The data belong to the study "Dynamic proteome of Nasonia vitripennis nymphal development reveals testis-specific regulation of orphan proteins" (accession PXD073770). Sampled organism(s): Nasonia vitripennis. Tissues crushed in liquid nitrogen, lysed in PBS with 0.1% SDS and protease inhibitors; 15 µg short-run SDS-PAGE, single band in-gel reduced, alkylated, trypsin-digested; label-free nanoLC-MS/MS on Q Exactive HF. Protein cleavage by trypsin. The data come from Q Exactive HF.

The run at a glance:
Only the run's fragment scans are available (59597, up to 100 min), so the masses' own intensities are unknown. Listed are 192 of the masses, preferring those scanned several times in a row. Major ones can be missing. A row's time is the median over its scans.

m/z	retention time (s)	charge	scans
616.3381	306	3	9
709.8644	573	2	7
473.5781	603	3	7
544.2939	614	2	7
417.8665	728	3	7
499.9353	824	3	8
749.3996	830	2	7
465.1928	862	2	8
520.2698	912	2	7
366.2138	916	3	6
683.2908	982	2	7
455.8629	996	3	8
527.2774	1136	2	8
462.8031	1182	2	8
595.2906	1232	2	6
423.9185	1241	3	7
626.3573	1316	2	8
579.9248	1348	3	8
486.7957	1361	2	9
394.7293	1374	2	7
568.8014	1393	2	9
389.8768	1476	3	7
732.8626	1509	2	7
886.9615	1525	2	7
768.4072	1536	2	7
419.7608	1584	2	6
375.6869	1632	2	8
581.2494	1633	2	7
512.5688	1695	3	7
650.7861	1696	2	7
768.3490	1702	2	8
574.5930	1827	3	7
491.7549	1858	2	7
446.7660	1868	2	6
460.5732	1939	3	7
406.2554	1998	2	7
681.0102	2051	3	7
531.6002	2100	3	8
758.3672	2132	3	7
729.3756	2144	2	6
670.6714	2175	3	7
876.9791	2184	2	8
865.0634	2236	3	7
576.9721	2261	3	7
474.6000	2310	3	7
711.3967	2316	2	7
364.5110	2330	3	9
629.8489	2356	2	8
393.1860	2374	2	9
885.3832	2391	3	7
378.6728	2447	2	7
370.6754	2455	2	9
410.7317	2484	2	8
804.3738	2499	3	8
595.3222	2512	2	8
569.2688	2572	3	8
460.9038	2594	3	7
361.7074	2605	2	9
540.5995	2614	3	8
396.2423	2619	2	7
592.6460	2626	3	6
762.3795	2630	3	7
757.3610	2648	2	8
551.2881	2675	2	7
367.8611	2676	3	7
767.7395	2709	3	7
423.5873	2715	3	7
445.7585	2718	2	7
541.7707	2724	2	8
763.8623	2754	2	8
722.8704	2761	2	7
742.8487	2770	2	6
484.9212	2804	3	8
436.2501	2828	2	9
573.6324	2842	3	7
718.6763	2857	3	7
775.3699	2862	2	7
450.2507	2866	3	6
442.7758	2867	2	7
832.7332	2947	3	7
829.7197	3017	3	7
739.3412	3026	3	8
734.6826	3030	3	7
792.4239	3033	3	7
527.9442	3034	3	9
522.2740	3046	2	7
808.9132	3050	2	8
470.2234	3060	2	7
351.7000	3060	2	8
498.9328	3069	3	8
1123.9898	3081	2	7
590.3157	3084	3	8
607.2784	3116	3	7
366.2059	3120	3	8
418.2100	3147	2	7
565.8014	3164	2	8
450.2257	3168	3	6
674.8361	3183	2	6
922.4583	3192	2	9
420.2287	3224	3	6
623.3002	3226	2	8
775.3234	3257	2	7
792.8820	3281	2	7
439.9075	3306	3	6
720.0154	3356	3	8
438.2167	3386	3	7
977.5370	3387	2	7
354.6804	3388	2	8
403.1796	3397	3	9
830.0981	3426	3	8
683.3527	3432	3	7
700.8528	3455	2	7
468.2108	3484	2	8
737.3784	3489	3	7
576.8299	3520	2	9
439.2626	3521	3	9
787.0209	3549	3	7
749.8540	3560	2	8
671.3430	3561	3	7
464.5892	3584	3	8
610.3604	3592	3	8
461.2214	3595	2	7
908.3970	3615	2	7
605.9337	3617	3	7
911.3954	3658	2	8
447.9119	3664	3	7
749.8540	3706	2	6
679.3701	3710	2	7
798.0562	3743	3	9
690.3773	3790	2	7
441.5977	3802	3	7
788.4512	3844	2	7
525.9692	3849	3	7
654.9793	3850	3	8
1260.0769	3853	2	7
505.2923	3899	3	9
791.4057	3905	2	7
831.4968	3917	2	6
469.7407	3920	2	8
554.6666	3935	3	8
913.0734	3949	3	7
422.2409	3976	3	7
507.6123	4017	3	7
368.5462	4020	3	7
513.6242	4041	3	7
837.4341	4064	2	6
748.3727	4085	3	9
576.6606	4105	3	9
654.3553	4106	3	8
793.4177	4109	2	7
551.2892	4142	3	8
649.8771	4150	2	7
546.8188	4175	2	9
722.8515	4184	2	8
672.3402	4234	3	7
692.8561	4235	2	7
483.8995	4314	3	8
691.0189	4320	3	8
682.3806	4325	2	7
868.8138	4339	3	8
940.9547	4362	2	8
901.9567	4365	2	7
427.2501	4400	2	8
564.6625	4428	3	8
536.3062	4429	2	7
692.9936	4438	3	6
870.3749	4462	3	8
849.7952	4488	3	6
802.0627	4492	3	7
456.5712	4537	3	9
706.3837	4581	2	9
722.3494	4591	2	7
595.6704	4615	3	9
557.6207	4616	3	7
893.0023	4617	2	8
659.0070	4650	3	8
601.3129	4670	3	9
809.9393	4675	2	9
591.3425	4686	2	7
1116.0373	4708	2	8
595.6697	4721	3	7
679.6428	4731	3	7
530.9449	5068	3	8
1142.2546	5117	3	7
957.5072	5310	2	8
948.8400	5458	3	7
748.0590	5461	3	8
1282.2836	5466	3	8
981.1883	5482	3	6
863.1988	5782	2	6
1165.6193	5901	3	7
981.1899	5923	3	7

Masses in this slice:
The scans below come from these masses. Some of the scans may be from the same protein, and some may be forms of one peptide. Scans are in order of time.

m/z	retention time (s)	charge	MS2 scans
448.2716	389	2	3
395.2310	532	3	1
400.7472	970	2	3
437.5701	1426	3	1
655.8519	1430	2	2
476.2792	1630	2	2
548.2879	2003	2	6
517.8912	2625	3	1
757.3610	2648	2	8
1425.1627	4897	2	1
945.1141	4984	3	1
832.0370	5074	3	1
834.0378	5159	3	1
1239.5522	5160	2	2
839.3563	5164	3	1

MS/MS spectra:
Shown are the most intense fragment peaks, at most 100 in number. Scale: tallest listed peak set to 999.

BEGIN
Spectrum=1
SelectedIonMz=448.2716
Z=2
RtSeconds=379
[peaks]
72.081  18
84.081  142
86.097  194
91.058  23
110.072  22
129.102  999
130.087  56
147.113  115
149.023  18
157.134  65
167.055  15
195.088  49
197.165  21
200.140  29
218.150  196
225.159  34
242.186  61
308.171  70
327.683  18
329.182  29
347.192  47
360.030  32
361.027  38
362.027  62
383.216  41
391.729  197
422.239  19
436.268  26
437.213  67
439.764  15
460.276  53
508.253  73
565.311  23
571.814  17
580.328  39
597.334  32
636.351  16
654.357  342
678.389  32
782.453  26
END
Top candidate: LKGHIEAK (prob. 99%)
Source protein: Apolipophorins (100120378, A0A7M7G5E8)
Assigned peaks: y1-H2O (129.102), y6 (654.357), y7++ (391.729), y2 (218.150), imm. L/I (86.097), imm. K-NH3 (84.081), y1 (147.113), internal-GHI (308.171), internal-GHIE (437.213), b2 (242.186), y1-NH3 (130.087), y4 (460.276), internal-GH (195.088), y3 (347.192), y7-NH3++ (383.216), b2-NH3 (225.159), y5 (597.334), b6 (678.389), y3-H2O (329.182), y2-H2O (200.140), y7 (782.453), b4 (436.268), imm. H (110.072), y6++ (327.683), y6-H2O (636.351)

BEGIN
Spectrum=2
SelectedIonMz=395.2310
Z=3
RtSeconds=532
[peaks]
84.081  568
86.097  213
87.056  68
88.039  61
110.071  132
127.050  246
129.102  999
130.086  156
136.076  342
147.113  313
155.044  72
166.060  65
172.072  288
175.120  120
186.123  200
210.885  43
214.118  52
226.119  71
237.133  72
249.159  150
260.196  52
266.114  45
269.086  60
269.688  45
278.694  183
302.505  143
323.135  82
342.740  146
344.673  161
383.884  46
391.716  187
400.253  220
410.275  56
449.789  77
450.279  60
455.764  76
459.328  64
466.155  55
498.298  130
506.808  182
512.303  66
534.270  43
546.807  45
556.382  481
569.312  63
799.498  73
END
Top candidate: GNNVDKPAKLK (prob. 99%)
Source protein: Apolipophorins (100120378, A0A7M7G5E8)
Assigned peaks: y1-H2O (129.102), imm. K-NH3 (84.081), y5 (556.382), y1 (147.113), b2 (172.072), y7++ (400.253), imm. L/I (86.097), y5++ (278.694), y9++ (506.808), y1-NH3 (130.086), y6++ (342.740), y9-NH3++ (498.298), y8++ (449.789), y7 (799.498), b2-NH3 (155.044), imm. N (87.056), y4 (459.328), imm. D (88.039), b3-NH3 (269.086), internal-PAKL (410.275), y2 (260.196)

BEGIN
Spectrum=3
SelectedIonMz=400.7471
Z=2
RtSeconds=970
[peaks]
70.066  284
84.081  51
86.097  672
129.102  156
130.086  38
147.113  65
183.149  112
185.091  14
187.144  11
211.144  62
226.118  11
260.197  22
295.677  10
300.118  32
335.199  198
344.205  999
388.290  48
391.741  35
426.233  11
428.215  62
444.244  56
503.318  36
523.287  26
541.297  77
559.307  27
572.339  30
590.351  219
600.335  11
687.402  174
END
Top candidate: LPSDKLK (prob. 99%)
Source protein: Apolipophorins (100120378, A0A7M7G5E8)
Assigned peaks: y6++ (344.205), imm. L/I (86.097), imm. P (70.066), y5 (590.351), y6-H2O++ (335.199), y6 (687.402), y1-H2O (129.102), a2 (183.149), b5 (541.297), y1 (147.113), b2 (211.144), internal-PSDK (428.215), internal-SDKL (444.244), imm. K-NH3 (84.081), y3 (388.290), y1-NH3 (130.086), y4 (503.318), precursor-H2O++ (391.741), internal-PSD (300.118), y5-H2O (572.339), b5-H2O (523.287), y2 (260.197), internal-PS (185.091), y5++ (295.677)

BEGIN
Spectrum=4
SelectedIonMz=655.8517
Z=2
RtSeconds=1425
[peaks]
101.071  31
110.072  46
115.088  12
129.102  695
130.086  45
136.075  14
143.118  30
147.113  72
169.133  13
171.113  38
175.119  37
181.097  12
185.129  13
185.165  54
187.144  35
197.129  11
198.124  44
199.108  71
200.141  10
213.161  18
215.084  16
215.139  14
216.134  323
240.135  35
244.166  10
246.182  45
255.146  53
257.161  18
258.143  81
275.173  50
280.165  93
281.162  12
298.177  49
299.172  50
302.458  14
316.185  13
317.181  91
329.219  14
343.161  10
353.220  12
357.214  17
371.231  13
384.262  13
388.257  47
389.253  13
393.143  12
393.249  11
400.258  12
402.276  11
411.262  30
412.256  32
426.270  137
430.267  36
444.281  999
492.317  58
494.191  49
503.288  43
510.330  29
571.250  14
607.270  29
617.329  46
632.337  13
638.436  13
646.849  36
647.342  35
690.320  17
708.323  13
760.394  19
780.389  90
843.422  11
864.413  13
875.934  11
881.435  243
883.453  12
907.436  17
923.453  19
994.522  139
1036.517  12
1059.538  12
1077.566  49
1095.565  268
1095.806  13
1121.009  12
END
Top candidate: SKTITYNDIQK (prob. 99%)
Source protein: Apolipophorins (100120378, A0A7M7G5E8)
Assigned peaks: internal-KTIT (444.281), y1-H2O (129.102), b2 (216.134), y9 (1095.565), y7 (881.435), y8 (994.522), b3 (317.181), y6 (780.389), y2-NH3 (258.143), y1 (147.113), b2-NH3 (199.108), y2 (275.173), b3-H2O (299.172), internal-TYND (494.191), internal-TIT-H2O (298.177), y9-H2O (1077.566), y3 (388.257), y5 (617.329), y1-NH3 (130.086), b2-H2O (198.124), y4 (503.288), b4 (430.267), precursor-H2O++ (646.849), precursor-NH3++ (647.342), b4-H2O (412.256), imm. Q (101.071), b8 (923.453), y2-H2O (257.161), imm. Y (136.075), y3-NH3 (371.231), y7-NH3 (864.413), internal-TIT (316.185), b9 (1036.517), internal-YND (393.143), internal-NDI (343.161)

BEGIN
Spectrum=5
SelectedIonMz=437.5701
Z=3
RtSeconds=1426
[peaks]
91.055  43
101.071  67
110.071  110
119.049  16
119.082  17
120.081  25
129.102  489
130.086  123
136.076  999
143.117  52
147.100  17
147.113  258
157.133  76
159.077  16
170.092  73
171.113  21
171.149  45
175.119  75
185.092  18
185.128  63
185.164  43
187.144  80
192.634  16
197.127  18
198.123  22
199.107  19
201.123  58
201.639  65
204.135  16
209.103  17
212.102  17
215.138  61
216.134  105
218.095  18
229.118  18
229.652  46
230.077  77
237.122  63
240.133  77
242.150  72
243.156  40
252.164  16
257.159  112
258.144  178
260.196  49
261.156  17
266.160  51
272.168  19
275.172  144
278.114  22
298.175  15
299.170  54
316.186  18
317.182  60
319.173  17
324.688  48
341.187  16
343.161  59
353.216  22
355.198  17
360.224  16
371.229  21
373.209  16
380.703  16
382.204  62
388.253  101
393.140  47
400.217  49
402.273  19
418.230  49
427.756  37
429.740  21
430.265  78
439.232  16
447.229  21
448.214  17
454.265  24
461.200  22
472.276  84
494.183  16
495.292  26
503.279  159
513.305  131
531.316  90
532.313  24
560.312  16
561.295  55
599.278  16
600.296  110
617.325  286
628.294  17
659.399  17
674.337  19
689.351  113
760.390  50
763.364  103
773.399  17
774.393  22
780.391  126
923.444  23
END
The same neutral mass as scan 4, at another charge and at about the same time. Recurring here: that scan's b4, b8, y1, y2, y3, y4, y5 and y6.
Top candidate: SKTITYNDIQK (prob. 99%)
Source protein: Apolipophorins (100120378, A0A7M7G5E8)
Assigned peaks: imm. Y (136.076), y1-H2O (129.102), y5 (617.325), y1 (147.113), y2-NH3 (258.144), y4 (503.279), y2 (275.172), b5-H2O (513.305), y6 (780.391), y1-NH3 (130.086), y2-H2O (257.159), y5-NH3 (600.296), b2 (216.134), y6-NH3 (763.364), y3 (388.253), b5 (531.316), internal-TI-CO (187.144), b4 (430.265), internal-ND (230.077), imm. Q (101.071), internal-TI (215.138), b3 (317.182), internal-NDI (343.161), internal-DI-CO (201.123), b3-H2O (299.170), b5++ (266.160), internal-YND (393.140), b8 (923.444), b2-H2O (198.123), internal-YN (278.114), y3-NH3 (371.229), a4 (402.273), b2-NH3 (199.107), internal-DI (229.118), internal-TI-H2O (197.127), internal-TIT (316.186), internal-TIT-H2O (298.175)
Looks chimeric with: LAGALESGR, charge 2, m/z 437.24; its peaks: y1 (175.119), b2 (185.128), b3 (242.150), y3 (319.173), y4 (448.214), y5 (561.295), y8 (760.390)

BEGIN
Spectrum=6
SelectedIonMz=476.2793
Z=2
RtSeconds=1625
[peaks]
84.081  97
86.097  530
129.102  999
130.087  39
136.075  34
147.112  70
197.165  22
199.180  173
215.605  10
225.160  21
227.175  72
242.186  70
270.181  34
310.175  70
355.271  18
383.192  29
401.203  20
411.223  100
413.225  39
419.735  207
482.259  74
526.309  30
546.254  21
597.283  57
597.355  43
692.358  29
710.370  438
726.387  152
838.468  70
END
Top candidate: IKLDATYK (prob. 99%)
Source protein: Apolipophorins (100120378, A0A7M7G5E8)
Assigned peaks: y1-H2O (129.102), imm. L/I (86.097), y6 (710.370), y7++ (419.735), y3 (411.223), imm. K-NH3 (84.081), y4 (482.259), b2 (242.186), y1 (147.112), y7 (838.468), y2 (310.175), y5 (597.283), y1-NH3 (130.087), imm. Y (136.075), y6-H2O (692.358), b2-NH3 (225.160), internal-LDAT (401.203), b3 (355.271)

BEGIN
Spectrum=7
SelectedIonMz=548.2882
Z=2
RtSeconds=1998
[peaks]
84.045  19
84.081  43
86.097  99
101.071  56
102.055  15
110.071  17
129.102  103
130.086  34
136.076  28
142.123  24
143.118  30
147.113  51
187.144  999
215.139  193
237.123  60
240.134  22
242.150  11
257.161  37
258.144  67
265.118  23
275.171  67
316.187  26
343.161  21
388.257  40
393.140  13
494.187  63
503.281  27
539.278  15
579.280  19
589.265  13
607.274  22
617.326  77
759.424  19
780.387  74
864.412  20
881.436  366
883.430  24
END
Against scan 5, the neutral mass is about 215.13 Da lighter. Recurring here: that scan's y1, y2, y3, y4, y5 and y6. Shifted by that mass: scan 5's b4 to 215.139 (b2 here), b5 to 316.187 (b3 here).
Top candidate: TITYNDIQK (prob. 99%)
Source protein: Apolipophorins (100120378, A0A7M7G5E8)
Assigned peaks: a2 (187.144), y7 (881.436), b2 (215.139), y1-H2O (129.102), imm. L/I (86.097), y5 (617.326), y6 (780.387), y2 (275.171), y2-NH3 (258.144), internal-TYND (494.187), internal-TY-CO (237.123), imm. Q (101.071), y1 (147.113), imm. K-NH3 (84.081), y3 (388.257), y2-H2O (257.161), y1-NH3 (130.086), imm. Y (136.076), y4 (503.281), b3 (316.187), internal-TY (265.118), internal-NDI (343.161), y7-NH3 (864.412), imm. Q-NH3 (84.045), precursor-H2O++ (539.278), internal-YND (393.140), internal-IQ (242.150)

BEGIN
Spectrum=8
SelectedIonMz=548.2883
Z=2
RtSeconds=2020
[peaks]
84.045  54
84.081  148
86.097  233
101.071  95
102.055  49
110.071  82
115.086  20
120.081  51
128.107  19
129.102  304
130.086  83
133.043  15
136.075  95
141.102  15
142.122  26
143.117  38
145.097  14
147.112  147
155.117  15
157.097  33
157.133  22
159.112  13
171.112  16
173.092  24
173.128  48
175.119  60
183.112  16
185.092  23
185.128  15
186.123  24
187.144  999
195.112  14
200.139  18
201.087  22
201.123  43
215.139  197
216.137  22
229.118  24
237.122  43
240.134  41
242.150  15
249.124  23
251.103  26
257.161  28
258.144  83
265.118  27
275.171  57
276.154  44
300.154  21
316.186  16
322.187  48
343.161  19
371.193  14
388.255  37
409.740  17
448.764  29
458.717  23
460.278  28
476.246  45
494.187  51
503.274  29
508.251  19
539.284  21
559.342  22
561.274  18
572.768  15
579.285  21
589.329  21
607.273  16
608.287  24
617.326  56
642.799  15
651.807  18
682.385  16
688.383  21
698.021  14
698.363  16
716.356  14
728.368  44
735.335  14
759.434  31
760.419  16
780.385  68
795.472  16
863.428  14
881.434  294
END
Same precursor as scan 7 and at about the same time. Shared peaks include that scan's b2, b3, y1, y2, y3, y5, y6 and y7.
Top candidate: TITYNDIQK (prob. 99%)
Source protein: Apolipophorins (100120378, A0A7M7G5E8)
Assigned peaks: a2 (187.144), y1-H2O (129.102), y7 (881.434), imm. L/I (86.097), b2 (215.139), imm. K-NH3 (84.081), y1 (147.112), imm. Y (136.075), imm. Q (101.071), y1-NH3 (130.086), y2-NH3 (258.144), y6 (780.385), y2 (275.171), y5 (617.326), imm. Q-NH3 (84.045), internal-TYND (494.187), internal-DI-CO (201.123), internal-TY-CO (237.122), y3 (388.255), y2-H2O (257.161), internal-TY (265.118), internal-DI (229.118), precursor-H2O++ (539.284), internal-NDI (343.161), b3 (316.186), internal-IQ (242.150), y7-H2O (863.428)

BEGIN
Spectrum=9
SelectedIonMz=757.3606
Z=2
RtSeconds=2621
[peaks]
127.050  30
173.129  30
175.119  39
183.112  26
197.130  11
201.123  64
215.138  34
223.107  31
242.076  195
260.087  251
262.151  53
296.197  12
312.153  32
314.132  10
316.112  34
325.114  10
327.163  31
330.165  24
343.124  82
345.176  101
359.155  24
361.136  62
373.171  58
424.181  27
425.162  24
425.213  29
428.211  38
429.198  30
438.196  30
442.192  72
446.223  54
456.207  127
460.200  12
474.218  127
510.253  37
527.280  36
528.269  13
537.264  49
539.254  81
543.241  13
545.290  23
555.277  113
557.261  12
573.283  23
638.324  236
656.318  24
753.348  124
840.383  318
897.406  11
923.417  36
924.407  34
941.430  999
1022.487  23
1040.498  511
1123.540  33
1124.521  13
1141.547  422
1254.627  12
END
Top candidate: GSDLTVTSDVNYSR (prob. 99%)
Source protein: Apolipophorins (100120378, A0A7M7G5E8)
Assigned peaks: y8 (941.430), y9 (1040.498), y10 (1141.547), y7 (840.383), b3 (260.087), y5 (638.324), b3-H2O (242.076), b5-H2O (456.207), b5 (474.218), y6 (753.348), b6-H2O (555.277), a4 (345.176), y4 (539.254), internal-TV (201.123), b4 (373.171), a5 (446.223), y2 (262.151), y1 (175.119), y8-H2O (923.417), y8-NH3 (924.407), internal-LT (215.138), y10-H2O (1123.540), internal-DLT-H2O (312.153), internal-TV-CO (173.129), b2-H2O (127.050), y3 (425.213), internal-TV-H2O (183.112), b7-H2O (656.318), internal-DLT (330.165), a6 (545.290), b6 (573.283), y9-H2O (1022.487), y10-NH3 (1124.521), y11 (1254.627), internal-LT-H2O (197.130)

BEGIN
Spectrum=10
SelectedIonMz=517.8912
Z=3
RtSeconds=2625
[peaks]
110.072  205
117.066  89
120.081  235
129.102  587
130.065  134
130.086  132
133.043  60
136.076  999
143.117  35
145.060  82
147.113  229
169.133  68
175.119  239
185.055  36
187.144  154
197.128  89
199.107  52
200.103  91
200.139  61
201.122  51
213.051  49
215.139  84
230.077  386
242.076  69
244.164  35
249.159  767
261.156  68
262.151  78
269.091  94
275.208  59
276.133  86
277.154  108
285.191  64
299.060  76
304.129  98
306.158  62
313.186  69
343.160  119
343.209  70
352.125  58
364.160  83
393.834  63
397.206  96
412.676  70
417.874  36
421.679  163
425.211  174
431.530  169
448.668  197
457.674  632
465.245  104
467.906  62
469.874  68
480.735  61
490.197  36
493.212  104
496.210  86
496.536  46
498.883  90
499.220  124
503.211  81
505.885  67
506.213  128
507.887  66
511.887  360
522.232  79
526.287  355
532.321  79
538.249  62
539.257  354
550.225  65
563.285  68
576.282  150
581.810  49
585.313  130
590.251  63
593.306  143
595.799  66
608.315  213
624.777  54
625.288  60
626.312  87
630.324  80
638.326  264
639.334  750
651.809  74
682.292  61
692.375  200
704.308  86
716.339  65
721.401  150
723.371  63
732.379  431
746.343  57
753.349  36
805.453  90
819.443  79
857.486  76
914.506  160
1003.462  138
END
Relative to scan 9, the neutral mass is about 37.95 Da heavier. The peaks in common include that scan's y1, y2, y3, y4 and y5.
Top candidate: GSDLTVTSDVNYSR plus a calcium ion in place of two protons (+37.947 Da), site not determined (prob. 75%)
Source protein: Apolipophorins (100120378, A0A7M7G5E8), if the peptide is right
Assigned peaks: imm. Y (136.076), precursor-H2O+++ (511.887), y4 (539.257), y5 (638.326), y1 (175.119), y3 (425.211), y11+++ (431.530), y13+++ 13C (499.220), y13+++ (498.883), a2 (117.066), y12++ (704.308), b2 (145.060), y4-NH3 (522.232), y2 (262.151), b3-H2O (242.076), y12+++ (469.874), y10++ (590.251), y8++ (490.197)

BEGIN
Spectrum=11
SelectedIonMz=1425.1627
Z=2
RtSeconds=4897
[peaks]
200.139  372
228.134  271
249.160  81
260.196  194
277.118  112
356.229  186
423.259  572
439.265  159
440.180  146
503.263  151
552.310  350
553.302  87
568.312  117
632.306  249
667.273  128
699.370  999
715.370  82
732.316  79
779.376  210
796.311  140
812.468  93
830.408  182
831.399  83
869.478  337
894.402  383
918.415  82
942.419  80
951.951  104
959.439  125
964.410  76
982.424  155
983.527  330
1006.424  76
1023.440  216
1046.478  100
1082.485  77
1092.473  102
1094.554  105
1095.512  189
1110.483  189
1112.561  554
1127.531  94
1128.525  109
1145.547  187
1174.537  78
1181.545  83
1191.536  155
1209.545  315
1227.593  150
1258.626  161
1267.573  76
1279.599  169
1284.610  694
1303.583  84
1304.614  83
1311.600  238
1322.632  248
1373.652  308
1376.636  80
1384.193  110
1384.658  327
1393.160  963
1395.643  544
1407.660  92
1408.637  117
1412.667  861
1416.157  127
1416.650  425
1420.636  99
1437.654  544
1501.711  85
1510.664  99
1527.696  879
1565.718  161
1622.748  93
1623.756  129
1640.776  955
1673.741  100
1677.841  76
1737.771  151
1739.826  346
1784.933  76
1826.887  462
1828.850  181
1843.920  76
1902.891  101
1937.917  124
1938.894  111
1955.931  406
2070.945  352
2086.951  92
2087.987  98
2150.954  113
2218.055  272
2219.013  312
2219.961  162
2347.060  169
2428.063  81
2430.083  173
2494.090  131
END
Top candidate: NIKM[+15.9949]EFDESVLDQGDENGIFEYIK (prob. 99%)
Source protein: Apolipophorins (100120378, A0A7M7G5E8)
Assigned peaks: y5 (699.370), precursor-CH4SO++ (1393.160), y14 (1640.776), y13 (1527.696), y12 (1412.667), y11 (1284.610), y3 (423.259), y9 (1112.561), y12-NH3 (1395.643), b12 (1437.654), y16 (1826.887), precursor-NH3++ (1416.650), y17 (1955.931), b7 (894.402), a2 (200.139), y18 (2070.945), y4 (552.310), y15 (1739.826), y7 (869.478), y8 (983.527), b10 (1209.545), b12-CH4SO (1373.652), b2 (228.134), b5 (632.306), b11 (1322.632), y22++ (1311.600), b8 (1023.440), b6 (779.376), y2 (260.196), b9 (1110.483), b10-CH4SO (1145.547), b3 (356.229), b7-CH4SO (830.408), y21-CH4SO (2430.083), y20 (2347.060), y22-CH4SO++ (1279.599), b11-CH4SO (1258.626), b13 (1565.718), b4-CH4SO (439.265), b17-NH3++ (982.424), b10-H2O (1191.536), b15 (1737.771), b4 (503.263), y10 (1227.593), internal-FEY (440.180), y21 (2494.090), y14-NH3 (1623.756), precursor-H2O++ (1416.157), y17-H2O (1937.917), b5-CH4SO (568.312), b19 (2150.954), internal-EF (277.118), y17-NH3 (1938.894), y9-H2O (1094.554), b9-H2O (1092.473), b9-CH4SO (1046.478), y13-NH3 (1510.664), b12-NH3 (1420.636), b14 (1622.748), b19-CH4SO (2086.951), b13-CH4SO (1501.711), b11-H2O (1304.614), a10 (1181.545), a9 (1082.485), y11-NH3 (1267.573), b8-NH3 (1006.424)

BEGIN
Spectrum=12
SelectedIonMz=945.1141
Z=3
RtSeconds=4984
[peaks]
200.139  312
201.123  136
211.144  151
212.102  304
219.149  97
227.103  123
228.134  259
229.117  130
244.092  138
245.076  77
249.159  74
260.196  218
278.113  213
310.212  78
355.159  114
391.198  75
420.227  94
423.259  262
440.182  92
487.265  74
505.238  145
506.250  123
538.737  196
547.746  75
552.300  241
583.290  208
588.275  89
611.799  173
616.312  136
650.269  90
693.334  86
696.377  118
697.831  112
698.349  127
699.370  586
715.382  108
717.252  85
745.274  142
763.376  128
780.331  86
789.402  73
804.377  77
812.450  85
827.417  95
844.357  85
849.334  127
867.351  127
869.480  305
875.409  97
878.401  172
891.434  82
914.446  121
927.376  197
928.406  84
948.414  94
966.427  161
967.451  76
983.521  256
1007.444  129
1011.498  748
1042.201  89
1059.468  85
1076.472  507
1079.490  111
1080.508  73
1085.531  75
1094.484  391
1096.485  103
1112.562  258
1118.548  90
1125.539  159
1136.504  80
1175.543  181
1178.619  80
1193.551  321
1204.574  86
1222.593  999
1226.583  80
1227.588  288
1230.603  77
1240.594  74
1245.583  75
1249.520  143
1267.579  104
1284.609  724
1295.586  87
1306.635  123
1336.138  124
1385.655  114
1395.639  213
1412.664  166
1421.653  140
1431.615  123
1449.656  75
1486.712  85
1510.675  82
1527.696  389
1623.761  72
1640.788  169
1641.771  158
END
Compared with scan 11, this peptide measures about 15.99 Da lighter. Recurring here: that scan's y7, y8, y9, y10, y11, y12, y13 and y14. Moved by the same mass: scan 11's b4 to 487.265, b5 to 616.312, b6 to 763.376, b7 to 878.401, b8 to 1007.444.
Top candidate: NIKMEFDESVLDQGDENGIFEYIK (prob. 99%)
Source protein: Apolipophorins (100120378, A0A7M7G5E8)
Assigned peaks: y11 (1284.609), y5 (699.370), b9-H2O (1076.472), b9 (1094.484), y13 (1527.696), b10 (1193.551), a2 (200.139), y7 (869.480), y10 (1227.588), y3 (423.259), b2 (228.134), y9 (1112.562), y8 (983.521), y4 (552.300), y2 (260.196), y12-NH3 (1395.639), b9-H2O++ (538.737), b10-H2O (1175.543), b7 (878.401), y14 (1640.788), y12 (1412.664), b12 (1421.653), internal-DQ (244.092), b5 (616.312), internal-LD-CO (201.123), internal-LD (229.117), b8 (1007.444), b6 (763.376), b11 (1306.635), y12-H2O++ (697.831), y11-NH3 (1267.579), internal-FEY (440.182), b10-H2O++ (588.275), y6 (812.450), b19-NH3++ (1059.468), y13-NH3 (1510.675), internal-DE (245.076), b9++ (547.746), b4 (487.265), y14-NH3 (1623.761)

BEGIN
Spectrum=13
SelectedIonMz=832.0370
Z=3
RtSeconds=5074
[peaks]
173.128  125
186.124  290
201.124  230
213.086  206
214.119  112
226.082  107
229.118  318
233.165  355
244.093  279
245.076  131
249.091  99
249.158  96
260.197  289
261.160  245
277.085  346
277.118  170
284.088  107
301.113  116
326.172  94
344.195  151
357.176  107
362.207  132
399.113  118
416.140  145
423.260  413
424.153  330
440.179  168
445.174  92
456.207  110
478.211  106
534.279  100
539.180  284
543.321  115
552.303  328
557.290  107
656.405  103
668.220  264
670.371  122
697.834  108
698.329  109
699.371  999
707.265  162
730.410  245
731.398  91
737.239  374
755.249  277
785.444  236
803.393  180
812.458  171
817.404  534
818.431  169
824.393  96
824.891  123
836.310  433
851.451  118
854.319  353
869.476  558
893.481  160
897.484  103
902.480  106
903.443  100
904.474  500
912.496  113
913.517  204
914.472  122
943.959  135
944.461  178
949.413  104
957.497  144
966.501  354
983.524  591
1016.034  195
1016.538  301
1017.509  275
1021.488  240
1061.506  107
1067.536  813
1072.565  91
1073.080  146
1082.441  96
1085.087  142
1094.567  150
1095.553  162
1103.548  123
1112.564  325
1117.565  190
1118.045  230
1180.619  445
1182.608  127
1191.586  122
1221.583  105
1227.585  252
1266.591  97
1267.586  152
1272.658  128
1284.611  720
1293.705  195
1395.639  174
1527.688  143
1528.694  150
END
Relative to scan 11, the neutral mass is about 355.22 Da lighter. The peaks in common include scan 11's y4, y5, y7, y8, y9, y10, y11 and y13. Shifted by that mass: scan 11's b5 to 277.085 (b2 here), b6 to 424.153 (b3 here), b7 to 539.180 (b4 here), b8 to 668.220 (b5 here), b9 to 755.249 (b6 here).
Top candidate: M[+15.9949]EFDESVLDQGDENGIFEYIK (prob. 99%)
Source protein: Apolipophorins (100120378, A0A7M7G5E8)
Assigned peaks: y5 (699.371), y11 (1284.611), y8 (983.524), y7 (869.476), b7-H2O (836.310), y3 (423.260), b6-H2O (737.239), internal-IF-CO (233.165), y8-NH3 (966.501), b7 (854.319), b2 (277.085), b3 (424.153), y4 (552.303), y9 (1112.564), internal-LD (229.118), y2 (260.197), b4 (539.180), internal-DQ (244.093), b6 (755.249), b5 (668.220), y10 (1227.585), internal-IF (261.160), internal-LD-CO (201.124), b2-CH4SO (213.086), y12-NH3 (1395.639), y6 (812.458), internal-EF (277.118), internal-FEY (440.179), y11-NH3 (1267.586), y13 13C (1528.694), internal-DQGD (416.140), y13 (1527.688), internal-DE (245.076), internal-DQG (301.113), y12-NH3++ (698.329), y12-H2O++ (697.834), internal-LDQ (357.176), a2 (249.091), y11-H2O (1266.591), b9 (1082.441)

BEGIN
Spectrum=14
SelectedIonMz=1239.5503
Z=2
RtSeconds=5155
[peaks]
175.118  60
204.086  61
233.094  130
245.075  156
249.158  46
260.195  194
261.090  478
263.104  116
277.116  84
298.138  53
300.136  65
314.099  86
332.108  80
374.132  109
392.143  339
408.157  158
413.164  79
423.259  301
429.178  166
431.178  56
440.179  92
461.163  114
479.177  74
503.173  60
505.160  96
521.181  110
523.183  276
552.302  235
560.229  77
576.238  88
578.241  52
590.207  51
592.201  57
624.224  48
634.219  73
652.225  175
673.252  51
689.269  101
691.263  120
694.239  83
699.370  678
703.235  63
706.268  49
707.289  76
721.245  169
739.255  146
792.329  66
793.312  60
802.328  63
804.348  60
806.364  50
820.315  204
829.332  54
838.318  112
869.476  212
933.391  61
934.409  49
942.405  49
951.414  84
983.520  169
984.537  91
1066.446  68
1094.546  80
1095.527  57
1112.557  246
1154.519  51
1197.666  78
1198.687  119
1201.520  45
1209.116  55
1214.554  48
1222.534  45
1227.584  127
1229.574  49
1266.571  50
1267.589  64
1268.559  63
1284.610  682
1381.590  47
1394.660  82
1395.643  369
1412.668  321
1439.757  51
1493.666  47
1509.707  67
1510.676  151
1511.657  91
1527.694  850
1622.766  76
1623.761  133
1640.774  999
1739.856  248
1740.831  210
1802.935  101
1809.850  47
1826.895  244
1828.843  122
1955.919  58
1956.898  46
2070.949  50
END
Against scan 13, the neutral mass is about 16.00 Da lighter. Shared peaks include that scan's y4, y5, y7, y8, y9, y10, y11 and y13. Shifted by that mass: that scan's b2 to 261.090, b3 to 408.157, b4 to 523.183, b5 to 652.225, b6 to 739.255.
Top candidate: MEFDESVLDQGDENGIFEYIK (prob. 99%)
Source protein: Apolipophorins (100120378, A0A7M7G5E8)
Assigned peaks: y14 (1640.774), y13 (1527.694), y11 (1284.610), y5 (699.370), b2 (261.090), y12-NH3 (1395.643), internal-EFD (392.143), y12 (1412.668), y3 (423.259), b4 (523.183), y15 (1739.856), y9 (1112.557), y16 (1826.895), y4 (552.302), y7 (869.476), b7-H2O (820.315), y2 (260.195), b5 (652.225), b6-H2O (721.245), y8 (983.520), b3 (408.157), internal-DE (245.075), y13-NH3 (1510.676), b6 (739.255), y14-NH3 (1623.761), a2 (233.094), y10 (1227.584), internal-FD (263.104), b7 (838.318), internal-EFD-H2O (374.132), internal-FEY (440.179), internal-DES-H2O (314.099), internal-EF (277.116), b8 (951.414), y12-H2O (1394.660), y9-H2O (1094.546), internal-DES (332.108), y14-H2O (1622.766), internal-FDES (479.177), b5-H2O (634.219), b9 (1066.446), y11-NH3 (1267.589), b8-H2O (933.391), y17 (1955.919), y9-NH3 (1095.527), internal-DESV (431.178), y18 (2070.949), y16-NH3 (1809.850)

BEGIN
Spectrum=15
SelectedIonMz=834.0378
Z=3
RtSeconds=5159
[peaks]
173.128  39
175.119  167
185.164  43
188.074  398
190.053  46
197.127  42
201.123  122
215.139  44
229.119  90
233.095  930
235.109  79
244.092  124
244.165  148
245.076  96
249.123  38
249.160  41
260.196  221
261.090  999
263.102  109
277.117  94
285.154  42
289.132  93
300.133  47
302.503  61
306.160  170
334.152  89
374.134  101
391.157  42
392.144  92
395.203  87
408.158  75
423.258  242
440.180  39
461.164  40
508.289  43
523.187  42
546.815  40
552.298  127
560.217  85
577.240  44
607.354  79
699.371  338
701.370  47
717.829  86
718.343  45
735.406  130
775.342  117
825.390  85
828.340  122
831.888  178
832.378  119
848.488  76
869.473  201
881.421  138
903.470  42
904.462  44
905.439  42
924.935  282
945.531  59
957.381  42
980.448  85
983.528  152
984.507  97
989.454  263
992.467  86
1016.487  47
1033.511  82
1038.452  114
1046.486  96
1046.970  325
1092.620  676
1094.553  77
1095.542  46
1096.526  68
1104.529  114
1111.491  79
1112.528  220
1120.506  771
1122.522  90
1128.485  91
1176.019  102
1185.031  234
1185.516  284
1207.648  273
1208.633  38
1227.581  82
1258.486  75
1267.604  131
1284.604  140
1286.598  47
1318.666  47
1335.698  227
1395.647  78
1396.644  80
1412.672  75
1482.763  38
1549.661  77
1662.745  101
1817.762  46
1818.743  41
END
Compared with scan 14, this peptide measures about 22.01 Da heavier. Recurring here: that scan's y3, y4, y5, y7, y8, y10, y11 and y12. Shifted by that mass: scan 14's y14 to 1662.745.
Top candidate: MEFDESVLDQGDENGIFEYIK, carrying a sodium ion in place of a proton (+21.982 Da) at an undetermined site (prob. 90%)
Source protein: Apolipophorins (100120378, A0A7M7G5E8)
Assigned peaks: b2 (261.090), a2 (233.095), y19++ (1120.506), y5 (699.371), y18++ (1046.970), y16++ (924.935), y17++ (989.454), y3 (423.258), y20++ (1185.031), y2 (260.196), y7 (869.473), y14++ (831.888), y8 (983.528), y11 (1284.604), y15++ (881.421), y11-NH3 (1267.604), y4 (552.298), internal-EN (244.092), y13++ (775.342), y18-NH3++ (1038.452), internal-FD (263.102), y20-H2O++ (1176.019), internal-EFD-H2O (374.134), y14 (1662.745), internal-DE (245.076), internal-EF (277.117), internal-EFD (392.144), y17-H2O++ (980.448), y10 (1227.581), y12-NH3 13C (1396.644), internal-FD-CO (235.109), y19-H2O++ (1111.491), y12-NH3 (1395.647), y9-H2O (1094.553), y13 (1549.661), y12 (1412.672), b3 (408.158), y9-NH3 (1095.542), b4 (523.187), internal-NGI (285.154), internal-FEY (440.180), internal-EF-CO (249.123)

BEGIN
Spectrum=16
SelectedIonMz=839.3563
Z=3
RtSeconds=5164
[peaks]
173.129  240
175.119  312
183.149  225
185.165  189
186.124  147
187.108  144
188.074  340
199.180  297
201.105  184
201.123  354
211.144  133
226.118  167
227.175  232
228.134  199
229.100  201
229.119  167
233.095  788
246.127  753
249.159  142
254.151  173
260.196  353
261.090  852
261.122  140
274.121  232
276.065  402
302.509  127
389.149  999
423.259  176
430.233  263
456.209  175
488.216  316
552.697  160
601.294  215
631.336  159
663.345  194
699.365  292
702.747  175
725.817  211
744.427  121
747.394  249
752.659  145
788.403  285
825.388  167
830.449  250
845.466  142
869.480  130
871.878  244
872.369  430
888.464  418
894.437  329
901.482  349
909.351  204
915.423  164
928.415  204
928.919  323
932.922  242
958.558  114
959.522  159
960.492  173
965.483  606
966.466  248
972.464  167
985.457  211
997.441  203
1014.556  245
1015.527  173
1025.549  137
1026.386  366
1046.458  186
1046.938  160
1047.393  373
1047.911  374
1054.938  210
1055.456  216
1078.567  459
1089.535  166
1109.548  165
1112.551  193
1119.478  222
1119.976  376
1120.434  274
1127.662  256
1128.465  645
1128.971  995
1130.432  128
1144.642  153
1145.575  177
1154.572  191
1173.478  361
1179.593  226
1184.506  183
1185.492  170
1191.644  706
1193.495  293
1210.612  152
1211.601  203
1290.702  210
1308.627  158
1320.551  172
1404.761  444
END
Relative to scan 14, this peptide measures about 37.96 Da heavier. The peaks in common include scan 14's b2, y2, y3, y5, y7 and y9.
Top candidate: MEFDESVLDQGDENGIFEYIK with a calcium ion in place of two protons (+37.947 Da); the site is not settled (prob. 90%)
Source protein: Apolipophorins (100120378, A0A7M7G5E8)
Assigned peaks: y19++ 13C (1128.971), b2 (261.090), a2 (233.095), y19++ (1128.465), y19-NH3++ (1119.976), y2 (260.196), y5 (699.365), y16++ (932.922), y19-H2O++ (1119.478), y12++ (725.817), y18++ (1054.938), y17++ (997.441), y9 (1112.551), y18-NH3++ (1046.458), y20-NH3++ (1184.506), y3 (423.259), y19+++ (752.659), y7 (869.480)

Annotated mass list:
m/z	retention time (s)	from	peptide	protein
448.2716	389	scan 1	LKGHIEAK	Apolipophorins (A0A7M7G5E8)
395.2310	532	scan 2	GNNVDKPAKLK	Apolipophorins (A0A7M7G5E8)
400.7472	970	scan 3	LPSDKLK	Apolipophorins (A0A7M7G5E8)
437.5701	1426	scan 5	SKTITYNDIQK	Apolipophorins (A0A7M7G5E8)
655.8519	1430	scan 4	SKTITYNDIQK	Apolipophorins (A0A7M7G5E8)
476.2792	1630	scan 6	IKLDATYK	Apolipophorins (A0A7M7G5E8)
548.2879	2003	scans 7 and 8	TITYNDIQK	Apolipophorins (A0A7M7G5E8)
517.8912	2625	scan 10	GSDLTVTSDVNYSR with a calcium ion in place of two protons (+37.947 Da); the site is not settled (uncertain)	Apolipophorins (A0A7M7G5E8), if the peptide is right
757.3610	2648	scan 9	GSDLTVTSDVNYSR	Apolipophorins (A0A7M7G5E8)
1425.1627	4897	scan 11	NIKM[+15.9949]EFDESVLDQGDENGIFEYIK	Apolipophorins (A0A7M7G5E8)
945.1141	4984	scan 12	NIKMEFDESVLDQGDENGIFEYIK	Apolipophorins (A0A7M7G5E8)
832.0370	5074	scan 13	M[+15.9949]EFDESVLDQGDENGIFEYIK	Apolipophorins (A0A7M7G5E8)
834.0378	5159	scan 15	MEFDESVLDQGDENGIFEYIK with a sodium ion in place of a proton (+21.982 Da) (unlocalised)	Apolipophorins (A0A7M7G5E8)
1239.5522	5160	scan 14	MEFDESVLDQGDENGIFEYIK	Apolipophorins (A0A7M7G5E8)
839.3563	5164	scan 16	MEFDESVLDQGDENGIFEYIK + a calcium ion in place of two protons (+37.947 Da) (site open)	Apolipophorins (A0A7M7G5E8)

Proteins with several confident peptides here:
- Scans 1, 2, 3, 4, 5, 6, 7, 8, 9, 11, 12, 13, 14, 15 and 16: 9 peptides of Apolipophorins (100120378, A0A7M7G5E8). These scans cover residues 1676-1756 of its 3385 residues. Scan 10 may belong here too.